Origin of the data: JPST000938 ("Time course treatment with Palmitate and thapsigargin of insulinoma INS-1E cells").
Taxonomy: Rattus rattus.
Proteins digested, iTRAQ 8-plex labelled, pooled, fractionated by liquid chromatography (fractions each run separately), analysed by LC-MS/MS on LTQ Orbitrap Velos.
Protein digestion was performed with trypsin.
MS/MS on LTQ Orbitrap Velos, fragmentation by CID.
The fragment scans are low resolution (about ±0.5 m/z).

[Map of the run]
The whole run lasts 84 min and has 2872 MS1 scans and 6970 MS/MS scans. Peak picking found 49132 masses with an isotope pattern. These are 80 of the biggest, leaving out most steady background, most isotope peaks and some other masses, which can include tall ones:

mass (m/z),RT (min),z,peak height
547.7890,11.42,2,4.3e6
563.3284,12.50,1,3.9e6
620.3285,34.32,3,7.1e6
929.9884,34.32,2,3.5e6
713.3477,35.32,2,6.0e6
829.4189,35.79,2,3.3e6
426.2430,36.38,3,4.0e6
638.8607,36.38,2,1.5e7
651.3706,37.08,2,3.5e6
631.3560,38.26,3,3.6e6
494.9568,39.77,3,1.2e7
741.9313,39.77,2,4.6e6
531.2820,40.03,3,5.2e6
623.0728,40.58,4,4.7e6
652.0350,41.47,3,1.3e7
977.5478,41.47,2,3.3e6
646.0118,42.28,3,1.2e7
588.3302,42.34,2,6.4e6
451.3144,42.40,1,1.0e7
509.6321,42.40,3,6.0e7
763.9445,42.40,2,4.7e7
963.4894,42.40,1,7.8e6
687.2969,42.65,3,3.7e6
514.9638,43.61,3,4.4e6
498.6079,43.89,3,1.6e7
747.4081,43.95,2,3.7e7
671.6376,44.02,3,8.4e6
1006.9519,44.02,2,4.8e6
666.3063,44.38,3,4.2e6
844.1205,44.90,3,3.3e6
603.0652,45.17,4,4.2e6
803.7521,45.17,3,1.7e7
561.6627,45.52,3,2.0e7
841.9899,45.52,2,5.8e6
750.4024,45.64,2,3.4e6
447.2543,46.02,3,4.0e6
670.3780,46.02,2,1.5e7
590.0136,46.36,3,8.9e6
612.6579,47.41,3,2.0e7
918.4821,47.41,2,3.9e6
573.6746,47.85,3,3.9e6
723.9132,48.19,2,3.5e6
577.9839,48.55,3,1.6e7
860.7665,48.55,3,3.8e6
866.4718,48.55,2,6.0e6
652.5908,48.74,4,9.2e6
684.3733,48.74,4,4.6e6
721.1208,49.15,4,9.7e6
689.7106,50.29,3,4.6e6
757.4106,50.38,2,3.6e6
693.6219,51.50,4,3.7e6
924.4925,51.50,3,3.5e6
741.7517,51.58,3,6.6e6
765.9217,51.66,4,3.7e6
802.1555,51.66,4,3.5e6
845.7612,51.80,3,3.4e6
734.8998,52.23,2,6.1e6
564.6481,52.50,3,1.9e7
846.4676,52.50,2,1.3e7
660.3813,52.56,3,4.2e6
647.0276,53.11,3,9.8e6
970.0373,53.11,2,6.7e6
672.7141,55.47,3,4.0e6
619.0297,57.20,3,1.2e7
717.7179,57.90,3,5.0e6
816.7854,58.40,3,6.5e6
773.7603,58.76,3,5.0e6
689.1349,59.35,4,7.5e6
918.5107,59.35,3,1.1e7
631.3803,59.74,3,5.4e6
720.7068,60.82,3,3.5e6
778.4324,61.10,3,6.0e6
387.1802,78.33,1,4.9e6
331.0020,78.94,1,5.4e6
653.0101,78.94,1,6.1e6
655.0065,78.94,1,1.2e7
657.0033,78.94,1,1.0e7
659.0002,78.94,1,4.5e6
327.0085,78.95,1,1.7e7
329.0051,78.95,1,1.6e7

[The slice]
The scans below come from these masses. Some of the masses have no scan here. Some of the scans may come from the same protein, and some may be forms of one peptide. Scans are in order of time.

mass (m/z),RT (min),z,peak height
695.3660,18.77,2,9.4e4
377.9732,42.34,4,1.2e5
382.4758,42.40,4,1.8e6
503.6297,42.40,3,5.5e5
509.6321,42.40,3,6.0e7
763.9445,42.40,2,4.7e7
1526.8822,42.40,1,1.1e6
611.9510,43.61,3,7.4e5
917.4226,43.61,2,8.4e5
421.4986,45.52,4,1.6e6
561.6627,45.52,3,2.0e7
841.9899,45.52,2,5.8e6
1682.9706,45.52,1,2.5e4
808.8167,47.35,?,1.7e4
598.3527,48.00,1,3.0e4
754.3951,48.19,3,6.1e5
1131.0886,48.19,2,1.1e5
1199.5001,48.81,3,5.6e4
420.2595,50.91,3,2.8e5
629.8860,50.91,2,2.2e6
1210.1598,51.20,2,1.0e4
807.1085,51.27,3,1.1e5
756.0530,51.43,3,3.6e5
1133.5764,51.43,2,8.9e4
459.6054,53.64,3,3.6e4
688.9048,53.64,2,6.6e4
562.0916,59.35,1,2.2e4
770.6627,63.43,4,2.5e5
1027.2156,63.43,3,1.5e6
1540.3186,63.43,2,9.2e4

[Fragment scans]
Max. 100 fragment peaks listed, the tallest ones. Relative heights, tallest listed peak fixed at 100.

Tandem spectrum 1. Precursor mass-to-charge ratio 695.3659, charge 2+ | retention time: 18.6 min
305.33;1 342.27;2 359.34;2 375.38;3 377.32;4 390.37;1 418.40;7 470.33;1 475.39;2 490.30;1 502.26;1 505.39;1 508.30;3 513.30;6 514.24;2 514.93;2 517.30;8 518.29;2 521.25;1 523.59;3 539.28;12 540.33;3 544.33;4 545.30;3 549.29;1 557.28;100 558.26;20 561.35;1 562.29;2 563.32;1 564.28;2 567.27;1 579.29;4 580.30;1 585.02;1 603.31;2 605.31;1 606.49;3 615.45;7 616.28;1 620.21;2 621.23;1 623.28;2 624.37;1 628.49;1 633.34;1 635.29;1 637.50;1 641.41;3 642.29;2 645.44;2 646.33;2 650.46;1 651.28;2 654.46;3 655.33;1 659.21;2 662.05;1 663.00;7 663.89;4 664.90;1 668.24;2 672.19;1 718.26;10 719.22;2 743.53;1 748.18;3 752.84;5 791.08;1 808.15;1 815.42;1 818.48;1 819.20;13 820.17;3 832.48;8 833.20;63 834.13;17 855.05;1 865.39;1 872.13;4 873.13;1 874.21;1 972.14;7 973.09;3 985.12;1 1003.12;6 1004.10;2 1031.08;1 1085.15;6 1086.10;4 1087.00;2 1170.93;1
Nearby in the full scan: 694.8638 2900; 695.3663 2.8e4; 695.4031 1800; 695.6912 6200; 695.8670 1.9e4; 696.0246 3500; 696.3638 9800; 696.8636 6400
Best candidate: [+304.2054]-LGQDDPTPSR
Conf.: 99%
Source protein: Ribonuclease 3 (Drosha, E9PTR3, Rattus norvegicus)
Identified fragments: [(557.28, "y5"), (718.26, "b4"), (833.20, "b5"), (539.28, "y5-H2O"), (540.33, "y5-H2O isotope"), (558.26, "y5 isotope"), (719.22, "b4 isotope"), (834.13, "b5 isotope")]

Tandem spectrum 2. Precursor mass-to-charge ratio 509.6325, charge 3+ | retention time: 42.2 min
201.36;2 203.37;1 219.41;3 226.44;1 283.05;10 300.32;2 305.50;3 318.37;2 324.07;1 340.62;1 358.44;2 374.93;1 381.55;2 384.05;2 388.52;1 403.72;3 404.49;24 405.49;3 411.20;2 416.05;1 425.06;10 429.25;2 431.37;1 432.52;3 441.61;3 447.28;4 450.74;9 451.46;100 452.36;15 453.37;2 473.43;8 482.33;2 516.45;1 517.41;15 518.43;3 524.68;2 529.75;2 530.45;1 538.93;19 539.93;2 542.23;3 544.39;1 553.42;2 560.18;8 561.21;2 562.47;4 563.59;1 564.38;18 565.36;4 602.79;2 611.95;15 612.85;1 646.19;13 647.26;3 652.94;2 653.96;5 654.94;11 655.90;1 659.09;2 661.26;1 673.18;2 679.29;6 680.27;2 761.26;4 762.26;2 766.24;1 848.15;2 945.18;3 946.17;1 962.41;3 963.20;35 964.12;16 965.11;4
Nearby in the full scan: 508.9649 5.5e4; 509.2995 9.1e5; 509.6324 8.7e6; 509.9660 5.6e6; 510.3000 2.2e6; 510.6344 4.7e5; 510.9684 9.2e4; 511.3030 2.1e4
Best candidate: [+304.2054]-VLEDSDLK[+304.2054]
Conf.: 99%
Source protein: Endoplasmic reticulum chaperone BiP (Hspa5, P06761, Rattus norvegicus)
Identified fragments: [(451.46, "y1"), (564.38, "y2"), (283.05, "y2 2+"), (679.29, "y3"), (562.47, "y7 2+"), (517.41, "b2"), (646.19, "b3"), (761.26, "b4"), (425.06, "b5 2+"), (963.20, "b6"), (482.33, "b6 2+"), (538.93, "b7 2+"), (452.36, "y1 isotope"), (518.43, "b2 isotope"), (565.36, "y2 isotope"), (647.26, "b3 isotope"), (680.27, "y3 isotope"), (762.26, "b4 isotope"), (964.12, "b6 isotope")]

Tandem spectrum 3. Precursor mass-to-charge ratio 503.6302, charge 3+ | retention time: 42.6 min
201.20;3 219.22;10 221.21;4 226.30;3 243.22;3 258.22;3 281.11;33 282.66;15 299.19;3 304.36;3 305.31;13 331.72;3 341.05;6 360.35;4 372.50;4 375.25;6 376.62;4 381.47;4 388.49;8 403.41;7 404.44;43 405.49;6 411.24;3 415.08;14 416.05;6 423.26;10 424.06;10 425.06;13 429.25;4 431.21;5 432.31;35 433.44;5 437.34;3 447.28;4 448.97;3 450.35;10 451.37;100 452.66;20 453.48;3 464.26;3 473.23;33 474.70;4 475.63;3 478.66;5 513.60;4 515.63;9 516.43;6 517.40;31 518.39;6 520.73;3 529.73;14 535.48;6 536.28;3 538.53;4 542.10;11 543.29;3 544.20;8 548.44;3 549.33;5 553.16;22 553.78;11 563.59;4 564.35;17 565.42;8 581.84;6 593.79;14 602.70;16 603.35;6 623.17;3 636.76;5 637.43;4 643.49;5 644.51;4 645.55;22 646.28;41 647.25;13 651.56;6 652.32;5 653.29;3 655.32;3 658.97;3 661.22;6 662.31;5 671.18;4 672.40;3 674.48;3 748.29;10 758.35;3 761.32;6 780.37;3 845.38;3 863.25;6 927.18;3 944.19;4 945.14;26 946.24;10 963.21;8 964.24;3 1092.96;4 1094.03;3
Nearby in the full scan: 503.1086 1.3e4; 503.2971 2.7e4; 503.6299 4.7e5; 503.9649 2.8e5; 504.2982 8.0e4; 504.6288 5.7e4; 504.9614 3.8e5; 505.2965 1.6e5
Relative to scan 2, the neutral mass is about 18.01 Da lighter. Shared peaks include that scan's b2, b3, b4, b5 2+, y1, y2 and y2 2+. Moved by the same mass, divided by the ion's charge: that scan's b6 2+ to 473.23, b7 2+ to 529.73, y7 2+ to 553.16.
Best candidate: [+304.2054]-VLEDSD[-18.0106]LK[+304.2054]
Conf.: 75%
Also possible: [+304.2054]-VLEDS[-18.0106]DLK[+304.2054] (confidence 10%)
The peaks do not settle the modification site.
Source protein: Endoplasmic reticulum chaperone BiP (Hspa5, P06761, Rattus norvegicus)
Identified fragments (best match): [(451.37, "y1"), (564.35, "y2"), (282.66, "y2 2+"), (748.29, "y4"), (432.31, "y5 2+"), (553.16, "y7 2+"), (404.44, "b1"), (517.40, "b2"), (646.28, "b3"), (761.32, "b4"), (425.06, "b5 2+"), (473.23, "b6 2+"), (529.73, "b7 2+"), (423.26, "y5-H2O 2+"), (405.49, "b1 isotope"), (518.39, "b2 isotope"), (565.42, "y2 isotope"), (647.25, "b3 isotope")]

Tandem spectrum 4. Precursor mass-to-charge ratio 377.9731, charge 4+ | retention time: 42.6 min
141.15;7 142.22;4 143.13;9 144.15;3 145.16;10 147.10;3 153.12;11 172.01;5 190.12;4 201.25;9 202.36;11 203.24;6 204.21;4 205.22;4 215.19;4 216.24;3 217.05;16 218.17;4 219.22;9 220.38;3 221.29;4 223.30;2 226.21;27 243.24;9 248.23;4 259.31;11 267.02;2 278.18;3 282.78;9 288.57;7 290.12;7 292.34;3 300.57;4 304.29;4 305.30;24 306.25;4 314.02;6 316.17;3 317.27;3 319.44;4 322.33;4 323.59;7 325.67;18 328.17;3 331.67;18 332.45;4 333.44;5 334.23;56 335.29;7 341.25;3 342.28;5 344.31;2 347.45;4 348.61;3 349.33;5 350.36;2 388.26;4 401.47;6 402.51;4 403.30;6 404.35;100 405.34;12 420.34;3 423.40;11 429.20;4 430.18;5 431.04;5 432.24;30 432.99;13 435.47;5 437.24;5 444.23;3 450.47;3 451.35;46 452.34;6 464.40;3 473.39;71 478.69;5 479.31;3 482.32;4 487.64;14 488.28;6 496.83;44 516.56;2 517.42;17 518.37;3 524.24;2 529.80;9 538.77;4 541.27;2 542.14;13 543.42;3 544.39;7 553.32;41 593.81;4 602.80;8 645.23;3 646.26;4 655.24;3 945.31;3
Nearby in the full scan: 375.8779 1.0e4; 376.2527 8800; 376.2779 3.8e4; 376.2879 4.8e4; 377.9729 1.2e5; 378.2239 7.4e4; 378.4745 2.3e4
Best candidate: [+304.2054]-VLEDSD[-18.0106]LK[+304.2054]
Conf.: 45%
Also possible: [+304.2054]-VLED[-18.0106]SDLK[+304.2054] (confidence 20%); [+304.2054]-VLEDS[-18.0106]DLK[+304.2054] (confidence 20%)
The peaks do not settle the modification site.
Source protein: Endoplasmic reticulum chaperone BiP (Hspa5, P06761, Rattus norvegicus)
Identified fragments (best match): [(451.35, "y1"), (226.21, "y1 2+"), (282.78, "y2 2+"), (432.24, "y5 2+"), (496.83, "y6 2+"), (553.32, "y7 2+"), (404.35, "b1"), (517.42, "b2"), (259.31, "b2 2+"), (473.39, "b6 2+"), (529.80, "b7 2+"), (423.40, "y5-H2O 2+"), (405.34, "b1 isotope"), (452.34, "y1 isotope"), (518.37, "b2 isotope")]

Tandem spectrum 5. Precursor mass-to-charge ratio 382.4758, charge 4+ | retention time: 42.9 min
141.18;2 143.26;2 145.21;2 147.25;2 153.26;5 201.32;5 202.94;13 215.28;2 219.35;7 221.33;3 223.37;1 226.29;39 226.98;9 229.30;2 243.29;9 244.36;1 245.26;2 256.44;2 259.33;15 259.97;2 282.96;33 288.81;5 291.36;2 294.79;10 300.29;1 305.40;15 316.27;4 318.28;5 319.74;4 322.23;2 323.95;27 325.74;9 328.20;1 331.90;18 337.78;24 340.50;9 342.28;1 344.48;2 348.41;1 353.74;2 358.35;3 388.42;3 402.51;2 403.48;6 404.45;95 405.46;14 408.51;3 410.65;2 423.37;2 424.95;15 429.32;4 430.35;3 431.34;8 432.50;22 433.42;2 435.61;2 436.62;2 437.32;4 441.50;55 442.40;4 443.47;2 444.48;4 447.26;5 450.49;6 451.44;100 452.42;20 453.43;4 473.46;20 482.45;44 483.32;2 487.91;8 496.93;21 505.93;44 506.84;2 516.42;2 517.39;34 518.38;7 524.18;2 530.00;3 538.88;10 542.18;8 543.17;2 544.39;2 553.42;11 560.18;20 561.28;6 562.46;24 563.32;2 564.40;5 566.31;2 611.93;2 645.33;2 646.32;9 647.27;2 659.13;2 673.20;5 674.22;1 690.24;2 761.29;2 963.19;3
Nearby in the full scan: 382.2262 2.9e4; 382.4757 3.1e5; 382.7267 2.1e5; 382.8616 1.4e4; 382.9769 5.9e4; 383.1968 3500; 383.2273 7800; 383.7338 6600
Same neutral mass as scan 2, in a different charge state. The peaks in common include that scan's b3, b5 2+, b6 2+, b7 2+, y1, y2, y2 2+ and y7 2+.
Best candidate: [+304.2054]-VLEDSDLK[+304.2054]
Conf.: 99%
Source protein: Endoplasmic reticulum chaperone BiP (Hspa5, P06761, Rattus norvegicus)
Identified fragments: [(451.44, "y1"), (226.29, "y1 2+"), (564.40, "y2"), (282.96, "y2 2+"), (340.50, "y3 2+"), (441.50, "y5 2+"), (505.93, "y6 2+"), (562.46, "y7 2+"), (404.45, "b1"), (202.94, "b1 2+"), (517.39, "b2"), (259.33, "b2 2+"), (646.32, "b3"), (323.95, "b3 2+"), (424.95, "b5 2+"), (482.45, "b6 2+"), (538.88, "b7 2+"), (432.50, "y5-H2O 2+"), (496.93, "y6-H2O 2+"), (553.42, "y7-H2O 2+"), (473.46, "b6-H2O 2+"), (405.46, "b1 isotope"), (452.42, "y1 isotope"), (518.38, "b2 isotope"), (647.27, "b3 isotope")]

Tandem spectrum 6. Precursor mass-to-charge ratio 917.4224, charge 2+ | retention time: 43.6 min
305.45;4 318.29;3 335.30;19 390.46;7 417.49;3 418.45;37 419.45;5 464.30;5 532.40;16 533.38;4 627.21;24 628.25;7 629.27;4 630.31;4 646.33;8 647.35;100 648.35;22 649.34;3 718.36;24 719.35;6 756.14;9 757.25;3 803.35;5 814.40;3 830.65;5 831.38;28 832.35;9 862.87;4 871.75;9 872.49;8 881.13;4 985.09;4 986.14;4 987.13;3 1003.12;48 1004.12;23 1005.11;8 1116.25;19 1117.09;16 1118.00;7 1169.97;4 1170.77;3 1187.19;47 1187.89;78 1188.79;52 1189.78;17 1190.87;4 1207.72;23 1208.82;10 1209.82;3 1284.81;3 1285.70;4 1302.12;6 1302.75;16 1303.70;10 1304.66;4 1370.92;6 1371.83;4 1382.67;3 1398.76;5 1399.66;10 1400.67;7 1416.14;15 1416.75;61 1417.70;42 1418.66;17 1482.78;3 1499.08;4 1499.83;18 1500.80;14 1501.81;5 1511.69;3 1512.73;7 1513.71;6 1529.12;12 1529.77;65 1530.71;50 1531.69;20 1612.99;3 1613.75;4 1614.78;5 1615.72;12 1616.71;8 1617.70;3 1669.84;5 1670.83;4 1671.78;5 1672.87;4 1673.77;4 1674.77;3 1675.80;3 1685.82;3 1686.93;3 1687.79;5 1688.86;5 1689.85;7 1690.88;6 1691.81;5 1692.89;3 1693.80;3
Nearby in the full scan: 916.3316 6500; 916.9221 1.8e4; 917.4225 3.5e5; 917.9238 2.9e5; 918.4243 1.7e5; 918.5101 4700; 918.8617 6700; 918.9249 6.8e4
Best candidate: [+304.2054]-INDALSC[+57.0215]EYEC[+57.0215]R
Conf.: 99%
Source protein: Family with sequence similarity 98, member B (Fam98b, D4AE02, Rattus norvegicus)
Identified fragments: [(335.30, "y2"), (464.30, "y3"), (627.21, "y4"), (756.14, "y5"), (1003.12, "y7"), (1116.25, "y8"), (1187.89, "y9"), (1302.75, "y10"), (1416.75, "y11"), (418.45, "b1"), (532.40, "b2"), (647.35, "b3"), (718.36, "b4"), (831.38, "b5"), (1207.72, "b8"), (1499.83, "b10"), (1399.66, "y11-NH3"), (630.31, "b3-NH3"), (814.40, "b5-NH3"), (1482.78, "b10-NH3"), (390.46, "a1"), (419.45, "b1 isotope"), (533.38, "b2 isotope"), (628.25, "y4 isotope"), (648.35, "b3 isotope"), (719.35, "b4 isotope"), (757.25, "y5 isotope"), (832.35, "b5 isotope"), (1004.12, "y7 isotope"), (1117.09, "y8 isotope"), (1188.79, "y9 isotope"), (1208.82, "b8 isotope"), (1303.70, "y10 isotope"), (1400.67, "y11-NH3 isotope"), (1417.70, "y11 isotope"), (1500.80, "b10 isotope")]

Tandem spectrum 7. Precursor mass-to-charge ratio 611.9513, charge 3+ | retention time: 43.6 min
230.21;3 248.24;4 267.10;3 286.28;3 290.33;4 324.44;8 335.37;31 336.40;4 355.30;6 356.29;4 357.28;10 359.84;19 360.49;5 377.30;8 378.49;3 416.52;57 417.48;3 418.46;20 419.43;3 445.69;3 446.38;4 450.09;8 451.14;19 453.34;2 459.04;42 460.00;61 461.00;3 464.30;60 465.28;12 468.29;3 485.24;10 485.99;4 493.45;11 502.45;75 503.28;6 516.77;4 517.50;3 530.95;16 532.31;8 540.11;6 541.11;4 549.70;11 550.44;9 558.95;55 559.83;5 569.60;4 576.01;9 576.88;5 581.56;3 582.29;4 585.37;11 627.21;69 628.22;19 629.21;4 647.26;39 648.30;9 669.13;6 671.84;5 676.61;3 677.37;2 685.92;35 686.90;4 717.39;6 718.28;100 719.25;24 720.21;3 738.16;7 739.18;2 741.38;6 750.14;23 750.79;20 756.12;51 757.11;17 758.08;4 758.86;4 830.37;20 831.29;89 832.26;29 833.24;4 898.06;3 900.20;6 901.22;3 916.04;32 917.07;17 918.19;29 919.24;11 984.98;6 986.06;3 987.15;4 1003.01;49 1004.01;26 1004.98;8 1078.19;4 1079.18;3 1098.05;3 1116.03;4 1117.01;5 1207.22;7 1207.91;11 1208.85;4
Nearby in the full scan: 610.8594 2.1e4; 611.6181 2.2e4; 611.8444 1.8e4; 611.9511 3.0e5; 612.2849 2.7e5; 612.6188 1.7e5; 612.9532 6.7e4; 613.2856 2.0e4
Same neutral mass as scan 6, in a different charge state and at about the same time. Recurring here: scan 6's b2, b3, b4, b5, y3, y4, y5 and y7.
Best candidate: [+304.2054]-INDALSC[+57.0215]EYEC[+57.0215]R
Conf.: 99%
Source protein: Family with sequence similarity 98, member B (Fam98b, D4AE02, Rattus norvegicus)
Identified fragments: [(464.30, "y3"), (627.21, "y4"), (756.12, "y5"), (916.04, "y6"), (459.04, "y6 2+"), (1003.01, "y7"), (502.45, "y7 2+"), (558.95, "y8 2+"), (532.31, "b2"), (647.26, "b3"), (718.28, "b4"), (359.84, "b4 2+"), (831.29, "b5"), (918.19, "b6"), (460.00, "b6 2+"), (685.92, "b9 2+"), (750.14, "b10 2+"), (830.37, "b11 2+"), (738.16, "y5-H2O"), (549.70, "y8-H2O 2+"), (585.37, "y9-H2O 2+"), (530.95, "b7-H2O 2+"), (465.28, "y3 isotope"), (628.22, "y4 isotope"), (648.30, "b3 isotope"), (719.25, "b4 isotope"), (757.11, "y5 isotope"), (832.26, "b5 isotope"), (917.07, "y6 isotope"), (919.24, "b6 isotope"), (1004.01, "y7 isotope")]

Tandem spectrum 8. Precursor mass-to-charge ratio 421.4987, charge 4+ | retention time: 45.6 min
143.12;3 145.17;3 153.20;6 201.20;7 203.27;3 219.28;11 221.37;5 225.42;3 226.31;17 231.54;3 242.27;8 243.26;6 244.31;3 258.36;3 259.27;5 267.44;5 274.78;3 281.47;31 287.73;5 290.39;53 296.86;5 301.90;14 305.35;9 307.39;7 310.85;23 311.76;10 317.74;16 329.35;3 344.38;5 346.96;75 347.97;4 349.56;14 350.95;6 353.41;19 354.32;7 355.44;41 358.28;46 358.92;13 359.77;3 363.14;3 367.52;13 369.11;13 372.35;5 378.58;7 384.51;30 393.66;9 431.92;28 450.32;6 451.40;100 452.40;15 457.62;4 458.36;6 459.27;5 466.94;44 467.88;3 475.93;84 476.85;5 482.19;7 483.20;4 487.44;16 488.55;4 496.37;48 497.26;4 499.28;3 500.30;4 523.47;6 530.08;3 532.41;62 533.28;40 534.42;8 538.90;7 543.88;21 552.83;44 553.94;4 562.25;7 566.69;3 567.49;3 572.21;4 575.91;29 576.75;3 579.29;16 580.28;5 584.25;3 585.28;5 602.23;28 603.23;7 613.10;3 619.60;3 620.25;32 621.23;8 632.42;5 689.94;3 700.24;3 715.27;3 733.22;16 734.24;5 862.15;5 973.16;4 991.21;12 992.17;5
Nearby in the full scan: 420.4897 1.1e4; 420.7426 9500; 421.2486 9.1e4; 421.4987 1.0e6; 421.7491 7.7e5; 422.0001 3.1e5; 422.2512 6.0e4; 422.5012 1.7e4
Best candidate: [+304.2054]-DLSLEEIQK[+304.2054]
Conf.: 99%
Source protein: Stathmin (Stmn1, P13668, Rattus norvegicus) (or a close relative)
Identified fragments: [(451.40, "y1"), (226.31, "y1 2+"), (579.29, "y2"), (290.39, "y2 2+"), (346.96, "y3 2+"), (475.93, "y5 2+"), (532.41, "y6 2+"), (575.91, "y7 2+"), (632.42, "y8 2+"), (620.25, "b3"), (310.85, "b3 2+"), (733.22, "b4"), (367.52, "b4 2+"), (431.92, "b5 2+"), (496.37, "b6 2+"), (552.83, "b7 2+"), (562.25, "y2-NH3"), (602.23, "b3-H2O"), (358.28, "b4-H2O 2+"), (487.44, "b6-H2O 2+"), (543.88, "b7-H2O 2+"), (452.40, "y1 isotope"), (580.28, "y2 isotope"), (603.23, "b3-H2O isotope"), (621.23, "b3 isotope"), (734.24, "b4 isotope")]

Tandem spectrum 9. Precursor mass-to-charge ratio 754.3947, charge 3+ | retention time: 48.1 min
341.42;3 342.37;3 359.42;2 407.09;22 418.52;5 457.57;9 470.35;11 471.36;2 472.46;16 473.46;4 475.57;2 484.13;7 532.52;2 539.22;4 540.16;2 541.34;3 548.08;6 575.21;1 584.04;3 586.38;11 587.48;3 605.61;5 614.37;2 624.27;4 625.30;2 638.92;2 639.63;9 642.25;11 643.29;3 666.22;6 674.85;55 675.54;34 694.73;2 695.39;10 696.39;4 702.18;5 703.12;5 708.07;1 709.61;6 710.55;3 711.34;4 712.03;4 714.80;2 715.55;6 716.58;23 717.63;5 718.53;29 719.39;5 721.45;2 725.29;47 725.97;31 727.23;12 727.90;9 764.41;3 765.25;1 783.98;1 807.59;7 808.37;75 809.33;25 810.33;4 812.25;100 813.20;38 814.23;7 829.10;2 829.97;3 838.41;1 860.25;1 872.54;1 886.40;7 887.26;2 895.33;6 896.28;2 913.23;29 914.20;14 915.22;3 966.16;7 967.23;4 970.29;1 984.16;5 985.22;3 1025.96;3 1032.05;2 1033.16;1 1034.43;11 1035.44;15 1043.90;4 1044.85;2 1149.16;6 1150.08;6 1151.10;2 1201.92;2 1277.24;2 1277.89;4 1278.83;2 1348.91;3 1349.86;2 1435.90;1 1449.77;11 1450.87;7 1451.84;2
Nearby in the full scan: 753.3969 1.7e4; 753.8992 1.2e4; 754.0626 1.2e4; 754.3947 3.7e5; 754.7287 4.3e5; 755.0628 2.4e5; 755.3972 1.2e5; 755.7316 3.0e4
Best candidate: [+304.2054]-LGGYLPEDQATPENPTVR
Conf.: 99%
Source protein: DnaJ heat shock protein family (Hsp40) member C13 (Dnajc13, A0A8I6AFJ7, Rattus norvegicus)
Identified fragments: [(472.46, "y4"), (586.38, "y5"), (812.25, "y7"), (407.09, "y7 2+"), (913.23, "y8"), (457.57, "y8 2+"), (727.23, "y13 2+"), (695.39, "b4"), (808.37, "b5"), (1034.43, "b7"), (639.63, "b9 2+"), (674.85, "b10 2+"), (1449.77, "b11"), (725.29, "b11 2+"), (718.53, "y13-H2O 2+"), (716.58, "b11-H2O 2+"), (1035.44, "b17-H2O 2+ or b17-NH3 2+"), (473.46, "y4 isotope"), (587.48, "y5 isotope"), (696.39, "b4 isotope"), (809.33, "b5 isotope"), (813.20, "y7 isotope"), (914.20, "y8 isotope"), (1450.87, "b11 isotope")]

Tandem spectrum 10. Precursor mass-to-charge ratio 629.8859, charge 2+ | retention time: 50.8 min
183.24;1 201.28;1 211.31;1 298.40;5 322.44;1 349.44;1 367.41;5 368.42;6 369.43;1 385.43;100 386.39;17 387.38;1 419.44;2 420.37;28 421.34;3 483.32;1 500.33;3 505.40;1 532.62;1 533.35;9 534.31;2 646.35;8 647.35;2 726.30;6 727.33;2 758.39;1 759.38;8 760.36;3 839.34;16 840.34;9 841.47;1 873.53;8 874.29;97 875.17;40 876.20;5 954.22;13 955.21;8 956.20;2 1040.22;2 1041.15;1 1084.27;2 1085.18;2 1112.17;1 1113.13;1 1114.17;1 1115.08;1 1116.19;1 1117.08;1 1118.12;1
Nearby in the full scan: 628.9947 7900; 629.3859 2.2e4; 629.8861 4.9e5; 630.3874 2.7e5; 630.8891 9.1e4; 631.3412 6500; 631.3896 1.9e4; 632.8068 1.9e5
Best candidate: [+304.2054]-DILIDPIR
Conf.: 99%
Source protein: ATP-dependent RNA helicase DDX42 (Ddx42, A0A8I5ZLP6, Rattus norvegicus)
Identified fragments: [(385.43, "y3"), (500.33, "y4"), (726.30, "y6"), (839.34, "y7"), (533.35, "b2"), (646.35, "b3"), (759.38, "b4"), (874.29, "b5"), (298.40, "y5-H2O 2+"), (420.37, "b1 or y7 2+"), (386.39, "y3 isotope"), (534.31, "b2 isotope"), (647.35, "b3 isotope"), (727.33, "y6 isotope"), (760.36, "b4 isotope"), (840.34, "y7 isotope"), (875.17, "b5 isotope")]

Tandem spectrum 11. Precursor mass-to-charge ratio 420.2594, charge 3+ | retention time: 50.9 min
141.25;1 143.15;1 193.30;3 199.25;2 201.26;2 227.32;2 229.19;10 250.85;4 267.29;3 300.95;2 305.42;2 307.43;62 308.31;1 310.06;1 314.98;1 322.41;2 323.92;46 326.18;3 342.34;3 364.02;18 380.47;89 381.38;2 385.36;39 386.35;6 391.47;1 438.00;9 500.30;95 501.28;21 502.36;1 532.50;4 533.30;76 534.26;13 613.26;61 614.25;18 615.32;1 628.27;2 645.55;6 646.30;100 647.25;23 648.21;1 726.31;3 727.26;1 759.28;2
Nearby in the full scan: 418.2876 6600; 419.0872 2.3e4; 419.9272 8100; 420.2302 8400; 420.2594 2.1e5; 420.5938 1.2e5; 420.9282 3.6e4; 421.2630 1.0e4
Same neutral mass as scan 10, at another charge and at about the same time. Shared peaks include that scan's b2, b3, b4, y3, y4 and y6.
Best candidate: [+304.2054]-DILIDPIR
Conf.: 98%
Source protein: ATP-dependent RNA helicase DDX42 (Ddx42, A0A8I5ZLP6, Rattus norvegicus)
Identified fragments: [(385.36, "y3"), (193.30, "y3 2+"), (500.30, "y4"), (250.85, "y4 2+"), (613.26, "y5"), (307.43, "y5 2+"), (726.31, "y6"), (364.02, "y6 2+"), (533.30, "b2"), (646.30, "b3"), (323.92, "b3 2+"), (759.28, "b4"), (380.47, "b4 2+"), (438.00, "b5 2+"), (386.35, "y3 isotope"), (501.28, "y4 isotope"), (534.26, "b2 isotope"), (614.25, "y5 isotope"), (647.25, "b3 isotope"), (727.26, "y6 isotope")]

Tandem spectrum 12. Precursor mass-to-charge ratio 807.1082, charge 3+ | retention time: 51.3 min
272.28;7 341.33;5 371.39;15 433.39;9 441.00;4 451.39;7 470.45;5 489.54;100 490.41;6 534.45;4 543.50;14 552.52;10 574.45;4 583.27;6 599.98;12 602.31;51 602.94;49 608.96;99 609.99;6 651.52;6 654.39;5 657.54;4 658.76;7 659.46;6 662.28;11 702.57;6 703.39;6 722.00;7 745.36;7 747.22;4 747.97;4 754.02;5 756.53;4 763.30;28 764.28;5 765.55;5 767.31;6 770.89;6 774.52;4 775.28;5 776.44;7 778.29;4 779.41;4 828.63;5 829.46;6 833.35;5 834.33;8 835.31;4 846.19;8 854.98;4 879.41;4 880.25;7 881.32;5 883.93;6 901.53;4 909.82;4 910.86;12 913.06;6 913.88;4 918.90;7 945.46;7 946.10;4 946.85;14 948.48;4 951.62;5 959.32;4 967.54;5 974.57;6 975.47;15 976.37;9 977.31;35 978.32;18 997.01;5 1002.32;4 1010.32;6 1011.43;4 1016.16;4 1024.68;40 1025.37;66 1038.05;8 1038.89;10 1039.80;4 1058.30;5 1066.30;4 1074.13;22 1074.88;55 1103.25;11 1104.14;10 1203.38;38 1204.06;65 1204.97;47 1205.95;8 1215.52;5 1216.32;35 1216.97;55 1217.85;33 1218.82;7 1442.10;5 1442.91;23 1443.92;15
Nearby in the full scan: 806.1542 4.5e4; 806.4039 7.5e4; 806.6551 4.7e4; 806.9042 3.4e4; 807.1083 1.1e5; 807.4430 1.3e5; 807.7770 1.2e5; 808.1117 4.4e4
Best candidate: [+304.2054]-QTQTPDQLPEPPEALVVPR
Conf.: 99%
Source protein: CDKN1A interacting zinc finger protein 1 (Ciz1, F1LV60, Rattus norvegicus)
Identified fragments: [(272.28, "y2"), (371.39, "y3"), (583.27, "y5"), (654.39, "y6"), (977.31, "y9"), (489.54, "y9 2+"), (1203.38, "y11"), (602.31, "y11 2+"), (879.41, "y16 2+"), (433.39, "b1"), (534.45, "b2"), (662.28, "b3"), (763.30, "b4"), (552.52, "b7 2+"), (608.96, "b8 2+"), (1442.91, "b10"), (1025.37, "b16 2+"), (1074.88, "b17 2+"), (745.36, "b4-H2O"), (975.47, "b6 or b15 2+"), (764.28, "b4 isotope"), (978.32, "y9 isotope"), (1443.92, "b10 isotope")]

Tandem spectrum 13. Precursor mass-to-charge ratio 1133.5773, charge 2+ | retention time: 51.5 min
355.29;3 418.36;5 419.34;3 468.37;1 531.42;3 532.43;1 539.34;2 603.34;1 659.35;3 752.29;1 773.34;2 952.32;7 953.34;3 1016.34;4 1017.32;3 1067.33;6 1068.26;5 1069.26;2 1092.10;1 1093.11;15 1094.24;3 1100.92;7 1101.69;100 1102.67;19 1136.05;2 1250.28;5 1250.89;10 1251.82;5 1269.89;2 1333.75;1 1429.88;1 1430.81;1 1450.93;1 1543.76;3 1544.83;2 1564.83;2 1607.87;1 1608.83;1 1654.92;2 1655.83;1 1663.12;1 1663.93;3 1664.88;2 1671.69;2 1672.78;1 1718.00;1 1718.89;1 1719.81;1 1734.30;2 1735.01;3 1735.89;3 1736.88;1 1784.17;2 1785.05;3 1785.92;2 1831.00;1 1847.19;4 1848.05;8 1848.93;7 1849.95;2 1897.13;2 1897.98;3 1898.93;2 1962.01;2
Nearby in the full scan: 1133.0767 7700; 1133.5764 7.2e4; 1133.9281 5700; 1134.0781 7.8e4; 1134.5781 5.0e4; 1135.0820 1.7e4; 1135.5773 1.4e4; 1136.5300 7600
Best candidate: [+304.2054]-LLQNC[+57.0215]SDDSLNVALPM[+15.9949]R
Conf.: 99%
Source protein: Ubiquitin-protein ligase E3C (Ube3c, D3ZHB7, Rattus norvegicus)
Identified fragments: [(419.34, "y3"), (418.36, "b1"), (531.42, "b2"), (1250.89, "b8"), (1564.83, "b11"), (1663.93, "b12"), (1735.01, "b13"), (1848.05, "b14"), (1251.82, "b8 isotope"), (1664.88, "b12 isotope")]

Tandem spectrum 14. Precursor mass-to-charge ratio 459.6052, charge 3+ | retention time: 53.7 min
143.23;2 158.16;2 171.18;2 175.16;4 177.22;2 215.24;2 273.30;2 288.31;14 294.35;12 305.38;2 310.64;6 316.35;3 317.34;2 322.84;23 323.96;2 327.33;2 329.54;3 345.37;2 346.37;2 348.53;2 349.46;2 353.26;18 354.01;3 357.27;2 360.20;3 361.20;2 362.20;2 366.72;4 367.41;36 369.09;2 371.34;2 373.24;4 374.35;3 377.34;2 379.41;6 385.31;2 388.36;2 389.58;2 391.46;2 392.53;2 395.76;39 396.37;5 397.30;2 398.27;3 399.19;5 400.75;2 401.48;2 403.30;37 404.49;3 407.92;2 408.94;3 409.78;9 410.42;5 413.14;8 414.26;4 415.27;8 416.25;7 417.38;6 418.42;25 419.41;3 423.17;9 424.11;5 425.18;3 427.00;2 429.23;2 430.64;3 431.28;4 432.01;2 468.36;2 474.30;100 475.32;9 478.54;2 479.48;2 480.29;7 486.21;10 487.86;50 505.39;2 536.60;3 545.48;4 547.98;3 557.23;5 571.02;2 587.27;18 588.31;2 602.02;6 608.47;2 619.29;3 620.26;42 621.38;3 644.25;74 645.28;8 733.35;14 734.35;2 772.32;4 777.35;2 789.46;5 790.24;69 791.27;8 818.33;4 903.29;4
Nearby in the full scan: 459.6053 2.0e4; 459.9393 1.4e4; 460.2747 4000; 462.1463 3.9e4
Best candidate: [+304.2054]-ISDIGLADLR
Conf.: 99%
Source protein: ATP-binding cassette sub-family C member 5 (Abcc5, Q9QYM0, Rattus norvegicus)
Identified fragments: [(175.16, "y1"), (288.31, "y2"), (403.30, "y3"), (474.30, "y4"), (587.27, "y5"), (294.35, "y5 2+"), (644.25, "y6"), (322.84, "y6 2+"), (418.42, "b1"), (505.39, "b2"), (620.26, "b3"), (733.35, "b4"), (367.41, "b4 2+"), (790.24, "b5"), (395.76, "b5 2+"), (487.86, "b7 2+"), (404.49, "y3 isotope"), (419.41, "b1 isotope"), (475.32, "y4 isotope"), (588.31, "y5 isotope"), (621.38, "b3 isotope"), (645.28, "y6 isotope"), (734.35, "b4 isotope"), (791.27, "b5 isotope")]

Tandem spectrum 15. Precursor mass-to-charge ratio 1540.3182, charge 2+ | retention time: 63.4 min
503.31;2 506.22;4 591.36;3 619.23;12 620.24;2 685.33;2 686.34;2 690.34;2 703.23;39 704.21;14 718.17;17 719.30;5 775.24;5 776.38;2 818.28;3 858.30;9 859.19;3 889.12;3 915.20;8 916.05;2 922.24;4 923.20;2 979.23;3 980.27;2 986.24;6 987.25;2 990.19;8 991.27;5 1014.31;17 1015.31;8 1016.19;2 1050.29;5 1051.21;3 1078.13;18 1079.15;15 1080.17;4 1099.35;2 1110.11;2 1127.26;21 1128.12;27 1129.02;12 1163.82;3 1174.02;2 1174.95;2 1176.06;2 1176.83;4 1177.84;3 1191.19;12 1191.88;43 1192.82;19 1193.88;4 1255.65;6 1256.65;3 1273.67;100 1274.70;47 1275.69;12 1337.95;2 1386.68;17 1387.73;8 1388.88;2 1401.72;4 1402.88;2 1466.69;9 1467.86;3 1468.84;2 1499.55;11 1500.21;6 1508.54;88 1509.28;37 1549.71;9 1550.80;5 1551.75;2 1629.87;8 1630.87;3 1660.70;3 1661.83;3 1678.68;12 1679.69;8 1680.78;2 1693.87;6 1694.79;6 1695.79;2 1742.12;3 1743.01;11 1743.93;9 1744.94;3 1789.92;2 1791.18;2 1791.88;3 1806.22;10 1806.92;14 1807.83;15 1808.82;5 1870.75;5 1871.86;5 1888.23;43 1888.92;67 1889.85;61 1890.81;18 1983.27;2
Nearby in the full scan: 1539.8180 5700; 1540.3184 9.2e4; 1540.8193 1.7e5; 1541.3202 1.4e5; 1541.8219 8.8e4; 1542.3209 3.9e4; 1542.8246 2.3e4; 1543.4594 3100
Best candidate: [+304.2054]-SNLVGM[+15.9949]GVIPLEYLPGETADSLGLTGR
Conf.: 99%
Source protein: Cytoplasmic aconitate hydratase (Aco1, Q63270, Rattus norvegicus)
Identified fragments: [(503.31, "y5"), (703.23, "y7"), (818.28, "y8"), (1273.67, "y13"), (1386.68, "y14"), (1549.71, "y15"), (1678.68, "y16"), (1791.88, "y17"), (1888.92, "y18"), (506.22, "b2"), (619.23, "b3"), (718.17, "b4"), (922.24, "b6"), (979.23, "b7"), (1191.88, "b9"), (1401.72, "b11"), (1693.87, "b13"), (1806.92, "b14"), (685.33, "y7-H2O"), (1255.65, "y13-H2O"), (1660.70, "y16-H2O"), (1870.75, "y18-H2O"), (1789.92, "b14-NH3"), (591.36, "a3"), (620.24, "b3 isotope"), (704.21, "y7 isotope"), (719.30, "b4 isotope"), (923.20, "b6 isotope"), (980.27, "b7 isotope"), (1192.82, "b9 isotope"), (1274.70, "y13 isotope"), (1387.73, "y14 isotope"), (1402.88, "b11 isotope"), (1550.80, "y15 isotope"), (1679.69, "y16 isotope"), (1694.79, "b13 isotope"), (1807.83, "b14 isotope"), (1889.85, "y18 isotope")]

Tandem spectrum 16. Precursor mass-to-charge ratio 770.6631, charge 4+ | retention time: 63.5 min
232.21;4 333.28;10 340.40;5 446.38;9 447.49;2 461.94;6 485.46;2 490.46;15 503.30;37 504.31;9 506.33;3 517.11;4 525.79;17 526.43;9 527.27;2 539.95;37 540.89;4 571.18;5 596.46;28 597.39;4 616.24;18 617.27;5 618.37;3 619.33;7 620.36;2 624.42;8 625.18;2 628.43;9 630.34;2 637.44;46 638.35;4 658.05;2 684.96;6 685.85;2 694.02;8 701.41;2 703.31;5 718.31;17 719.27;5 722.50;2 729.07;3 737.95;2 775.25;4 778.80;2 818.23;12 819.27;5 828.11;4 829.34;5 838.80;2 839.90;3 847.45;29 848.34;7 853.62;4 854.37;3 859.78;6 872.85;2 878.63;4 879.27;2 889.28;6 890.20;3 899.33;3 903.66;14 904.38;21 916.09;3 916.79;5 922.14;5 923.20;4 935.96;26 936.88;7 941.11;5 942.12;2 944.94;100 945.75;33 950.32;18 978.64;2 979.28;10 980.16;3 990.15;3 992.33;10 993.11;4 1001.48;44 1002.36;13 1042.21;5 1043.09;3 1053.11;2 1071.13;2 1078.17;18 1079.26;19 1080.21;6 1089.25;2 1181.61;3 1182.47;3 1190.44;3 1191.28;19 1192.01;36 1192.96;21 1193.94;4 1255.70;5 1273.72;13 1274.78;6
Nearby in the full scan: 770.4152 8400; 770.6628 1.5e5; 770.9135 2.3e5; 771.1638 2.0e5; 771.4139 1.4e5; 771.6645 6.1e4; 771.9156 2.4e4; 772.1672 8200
The same neutral mass as scan 15, in a different charge state and at about the same time. Shared peaks include scan 15's b3, b4, b7, y5, y7, y8 and y13.
Best candidate: [+304.2054]-SNLVGM[+15.9949]GVIPLEYLPGETADSLGLTGR
Conf.: 99%
Source protein: Cytoplasmic aconitate hydratase (Aco1, Q63270, Rattus norvegicus)
Identified fragments: [(333.28, "y3"), (446.38, "y4"), (503.30, "y5"), (616.24, "y6"), (703.31, "y7"), (818.23, "y8"), (889.28, "y9"), (1273.72, "y13"), (637.44, "y13 2+"), (694.02, "y14 2+"), (839.90, "y16 2+"), (944.94, "y18 2+"), (1001.48, "y19 2+"), (1079.26, "y21 2+"), (1181.61, "y23 2+"), (619.33, "b3"), (718.31, "b4"), (979.28, "b7"), (539.95, "b8 2+"), (596.46, "b9 2+"), (847.45, "b13 2+"), (628.43, "y13-H2O 2+"), (935.96, "y18-H2O 2+"), (904.38, "b6-H2O or b14 2+"), (447.49, "y4 isotope"), (504.31, "y5 isotope"), (617.27, "y6 isotope"), (620.36, "b3 isotope"), (719.27, "b4 isotope"), (819.27, "y8 isotope"), (890.20, "y9 isotope"), (980.16, "b7 isotope"), (1274.78, "y13 isotope")]

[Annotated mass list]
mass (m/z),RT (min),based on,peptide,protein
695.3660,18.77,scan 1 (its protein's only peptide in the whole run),[+304.2054]-LGQDDPTPSR,Drosha (rests on one peptide)
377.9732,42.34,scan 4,[+304.2054]-VLEDSD[-18.0106]LK[+304.2054] (site uncertain),Hspa5
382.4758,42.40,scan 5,[+304.2054]-VLEDSDLK[+304.2054],Hspa5
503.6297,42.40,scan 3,[+304.2054]-VLEDSD[-18.0106]LK[+304.2054] (site uncertain),Hspa5
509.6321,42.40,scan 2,[+304.2054]-VLEDSDLK[+304.2054],Hspa5
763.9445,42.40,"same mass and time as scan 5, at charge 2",[+304.2054]-VLEDSDLK[+304.2054],Hspa5
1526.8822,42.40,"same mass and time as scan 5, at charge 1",[+304.2054]-VLEDSDLK[+304.2054],Hspa5
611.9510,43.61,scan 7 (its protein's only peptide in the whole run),[+304.2054]-INDALSC[+57.0215]EYEC[+57.0215]R,Fam98b (rests on one peptide)
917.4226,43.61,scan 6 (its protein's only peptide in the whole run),[+304.2054]-INDALSC[+57.0215]EYEC[+57.0215]R,Fam98b (rests on one peptide)
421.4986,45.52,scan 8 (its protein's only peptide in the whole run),[+304.2054]-DLSLEEIQK[+304.2054],Stmn1 (or a close relative) (rests on one peptide)
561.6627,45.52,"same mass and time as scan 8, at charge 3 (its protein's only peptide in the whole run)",[+304.2054]-DLSLEEIQK[+304.2054],Stmn1 (or a close relative) (rests on one peptide)
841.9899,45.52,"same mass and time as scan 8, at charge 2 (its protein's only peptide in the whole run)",[+304.2054]-DLSLEEIQK[+304.2054],Stmn1 (or a close relative) (rests on one peptide)
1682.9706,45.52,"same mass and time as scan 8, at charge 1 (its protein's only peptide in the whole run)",[+304.2054]-DLSLEEIQK[+304.2054],Stmn1 (or a close relative) (rests on one peptide)
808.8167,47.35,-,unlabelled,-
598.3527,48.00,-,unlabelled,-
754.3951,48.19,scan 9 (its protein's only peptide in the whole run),[+304.2054]-LGGYLPEDQATPENPTVR,Dnajc13 (rests on one peptide)
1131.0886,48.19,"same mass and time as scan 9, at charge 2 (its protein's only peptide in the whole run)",[+304.2054]-LGGYLPEDQATPENPTVR,Dnajc13 (rests on one peptide)
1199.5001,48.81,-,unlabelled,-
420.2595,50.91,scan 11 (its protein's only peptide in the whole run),[+304.2054]-DILIDPIR,Ddx42 (rests on one peptide)
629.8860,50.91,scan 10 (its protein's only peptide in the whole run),[+304.2054]-DILIDPIR,Ddx42 (rests on one peptide)
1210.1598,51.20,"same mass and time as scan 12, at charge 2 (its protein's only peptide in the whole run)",[+304.2054]-QTQTPDQLPEPPEALVVPR,Ciz1 (rests on one peptide)
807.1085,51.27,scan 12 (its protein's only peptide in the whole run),[+304.2054]-QTQTPDQLPEPPEALVVPR,Ciz1 (rests on one peptide)
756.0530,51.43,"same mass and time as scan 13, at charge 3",[+304.2054]-LLQNC[+57.0215]SDDSLNVALPM[+15.9949]R,Ube3c
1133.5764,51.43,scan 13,[+304.2054]-LLQNC[+57.0215]SDDSLNVALPM[+15.9949]R,Ube3c
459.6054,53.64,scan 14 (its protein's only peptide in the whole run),[+304.2054]-ISDIGLADLR,Abcc5 (rests on one peptide)
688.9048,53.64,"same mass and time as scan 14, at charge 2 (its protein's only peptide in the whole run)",[+304.2054]-ISDIGLADLR,Abcc5 (rests on one peptide)
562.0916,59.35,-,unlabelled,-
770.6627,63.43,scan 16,[+304.2054]-SNLVGM[+15.9949]GVIPLEYLPGETADSLGLTGR,Aco1
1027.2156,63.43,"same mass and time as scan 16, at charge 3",[+304.2054]-SNLVGM[+15.9949]GVIPLEYLPGETADSLGLTGR,Aco1
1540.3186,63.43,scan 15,[+304.2054]-SNLVGM[+15.9949]GVIPLEYLPGETADSLGLTGR,Aco1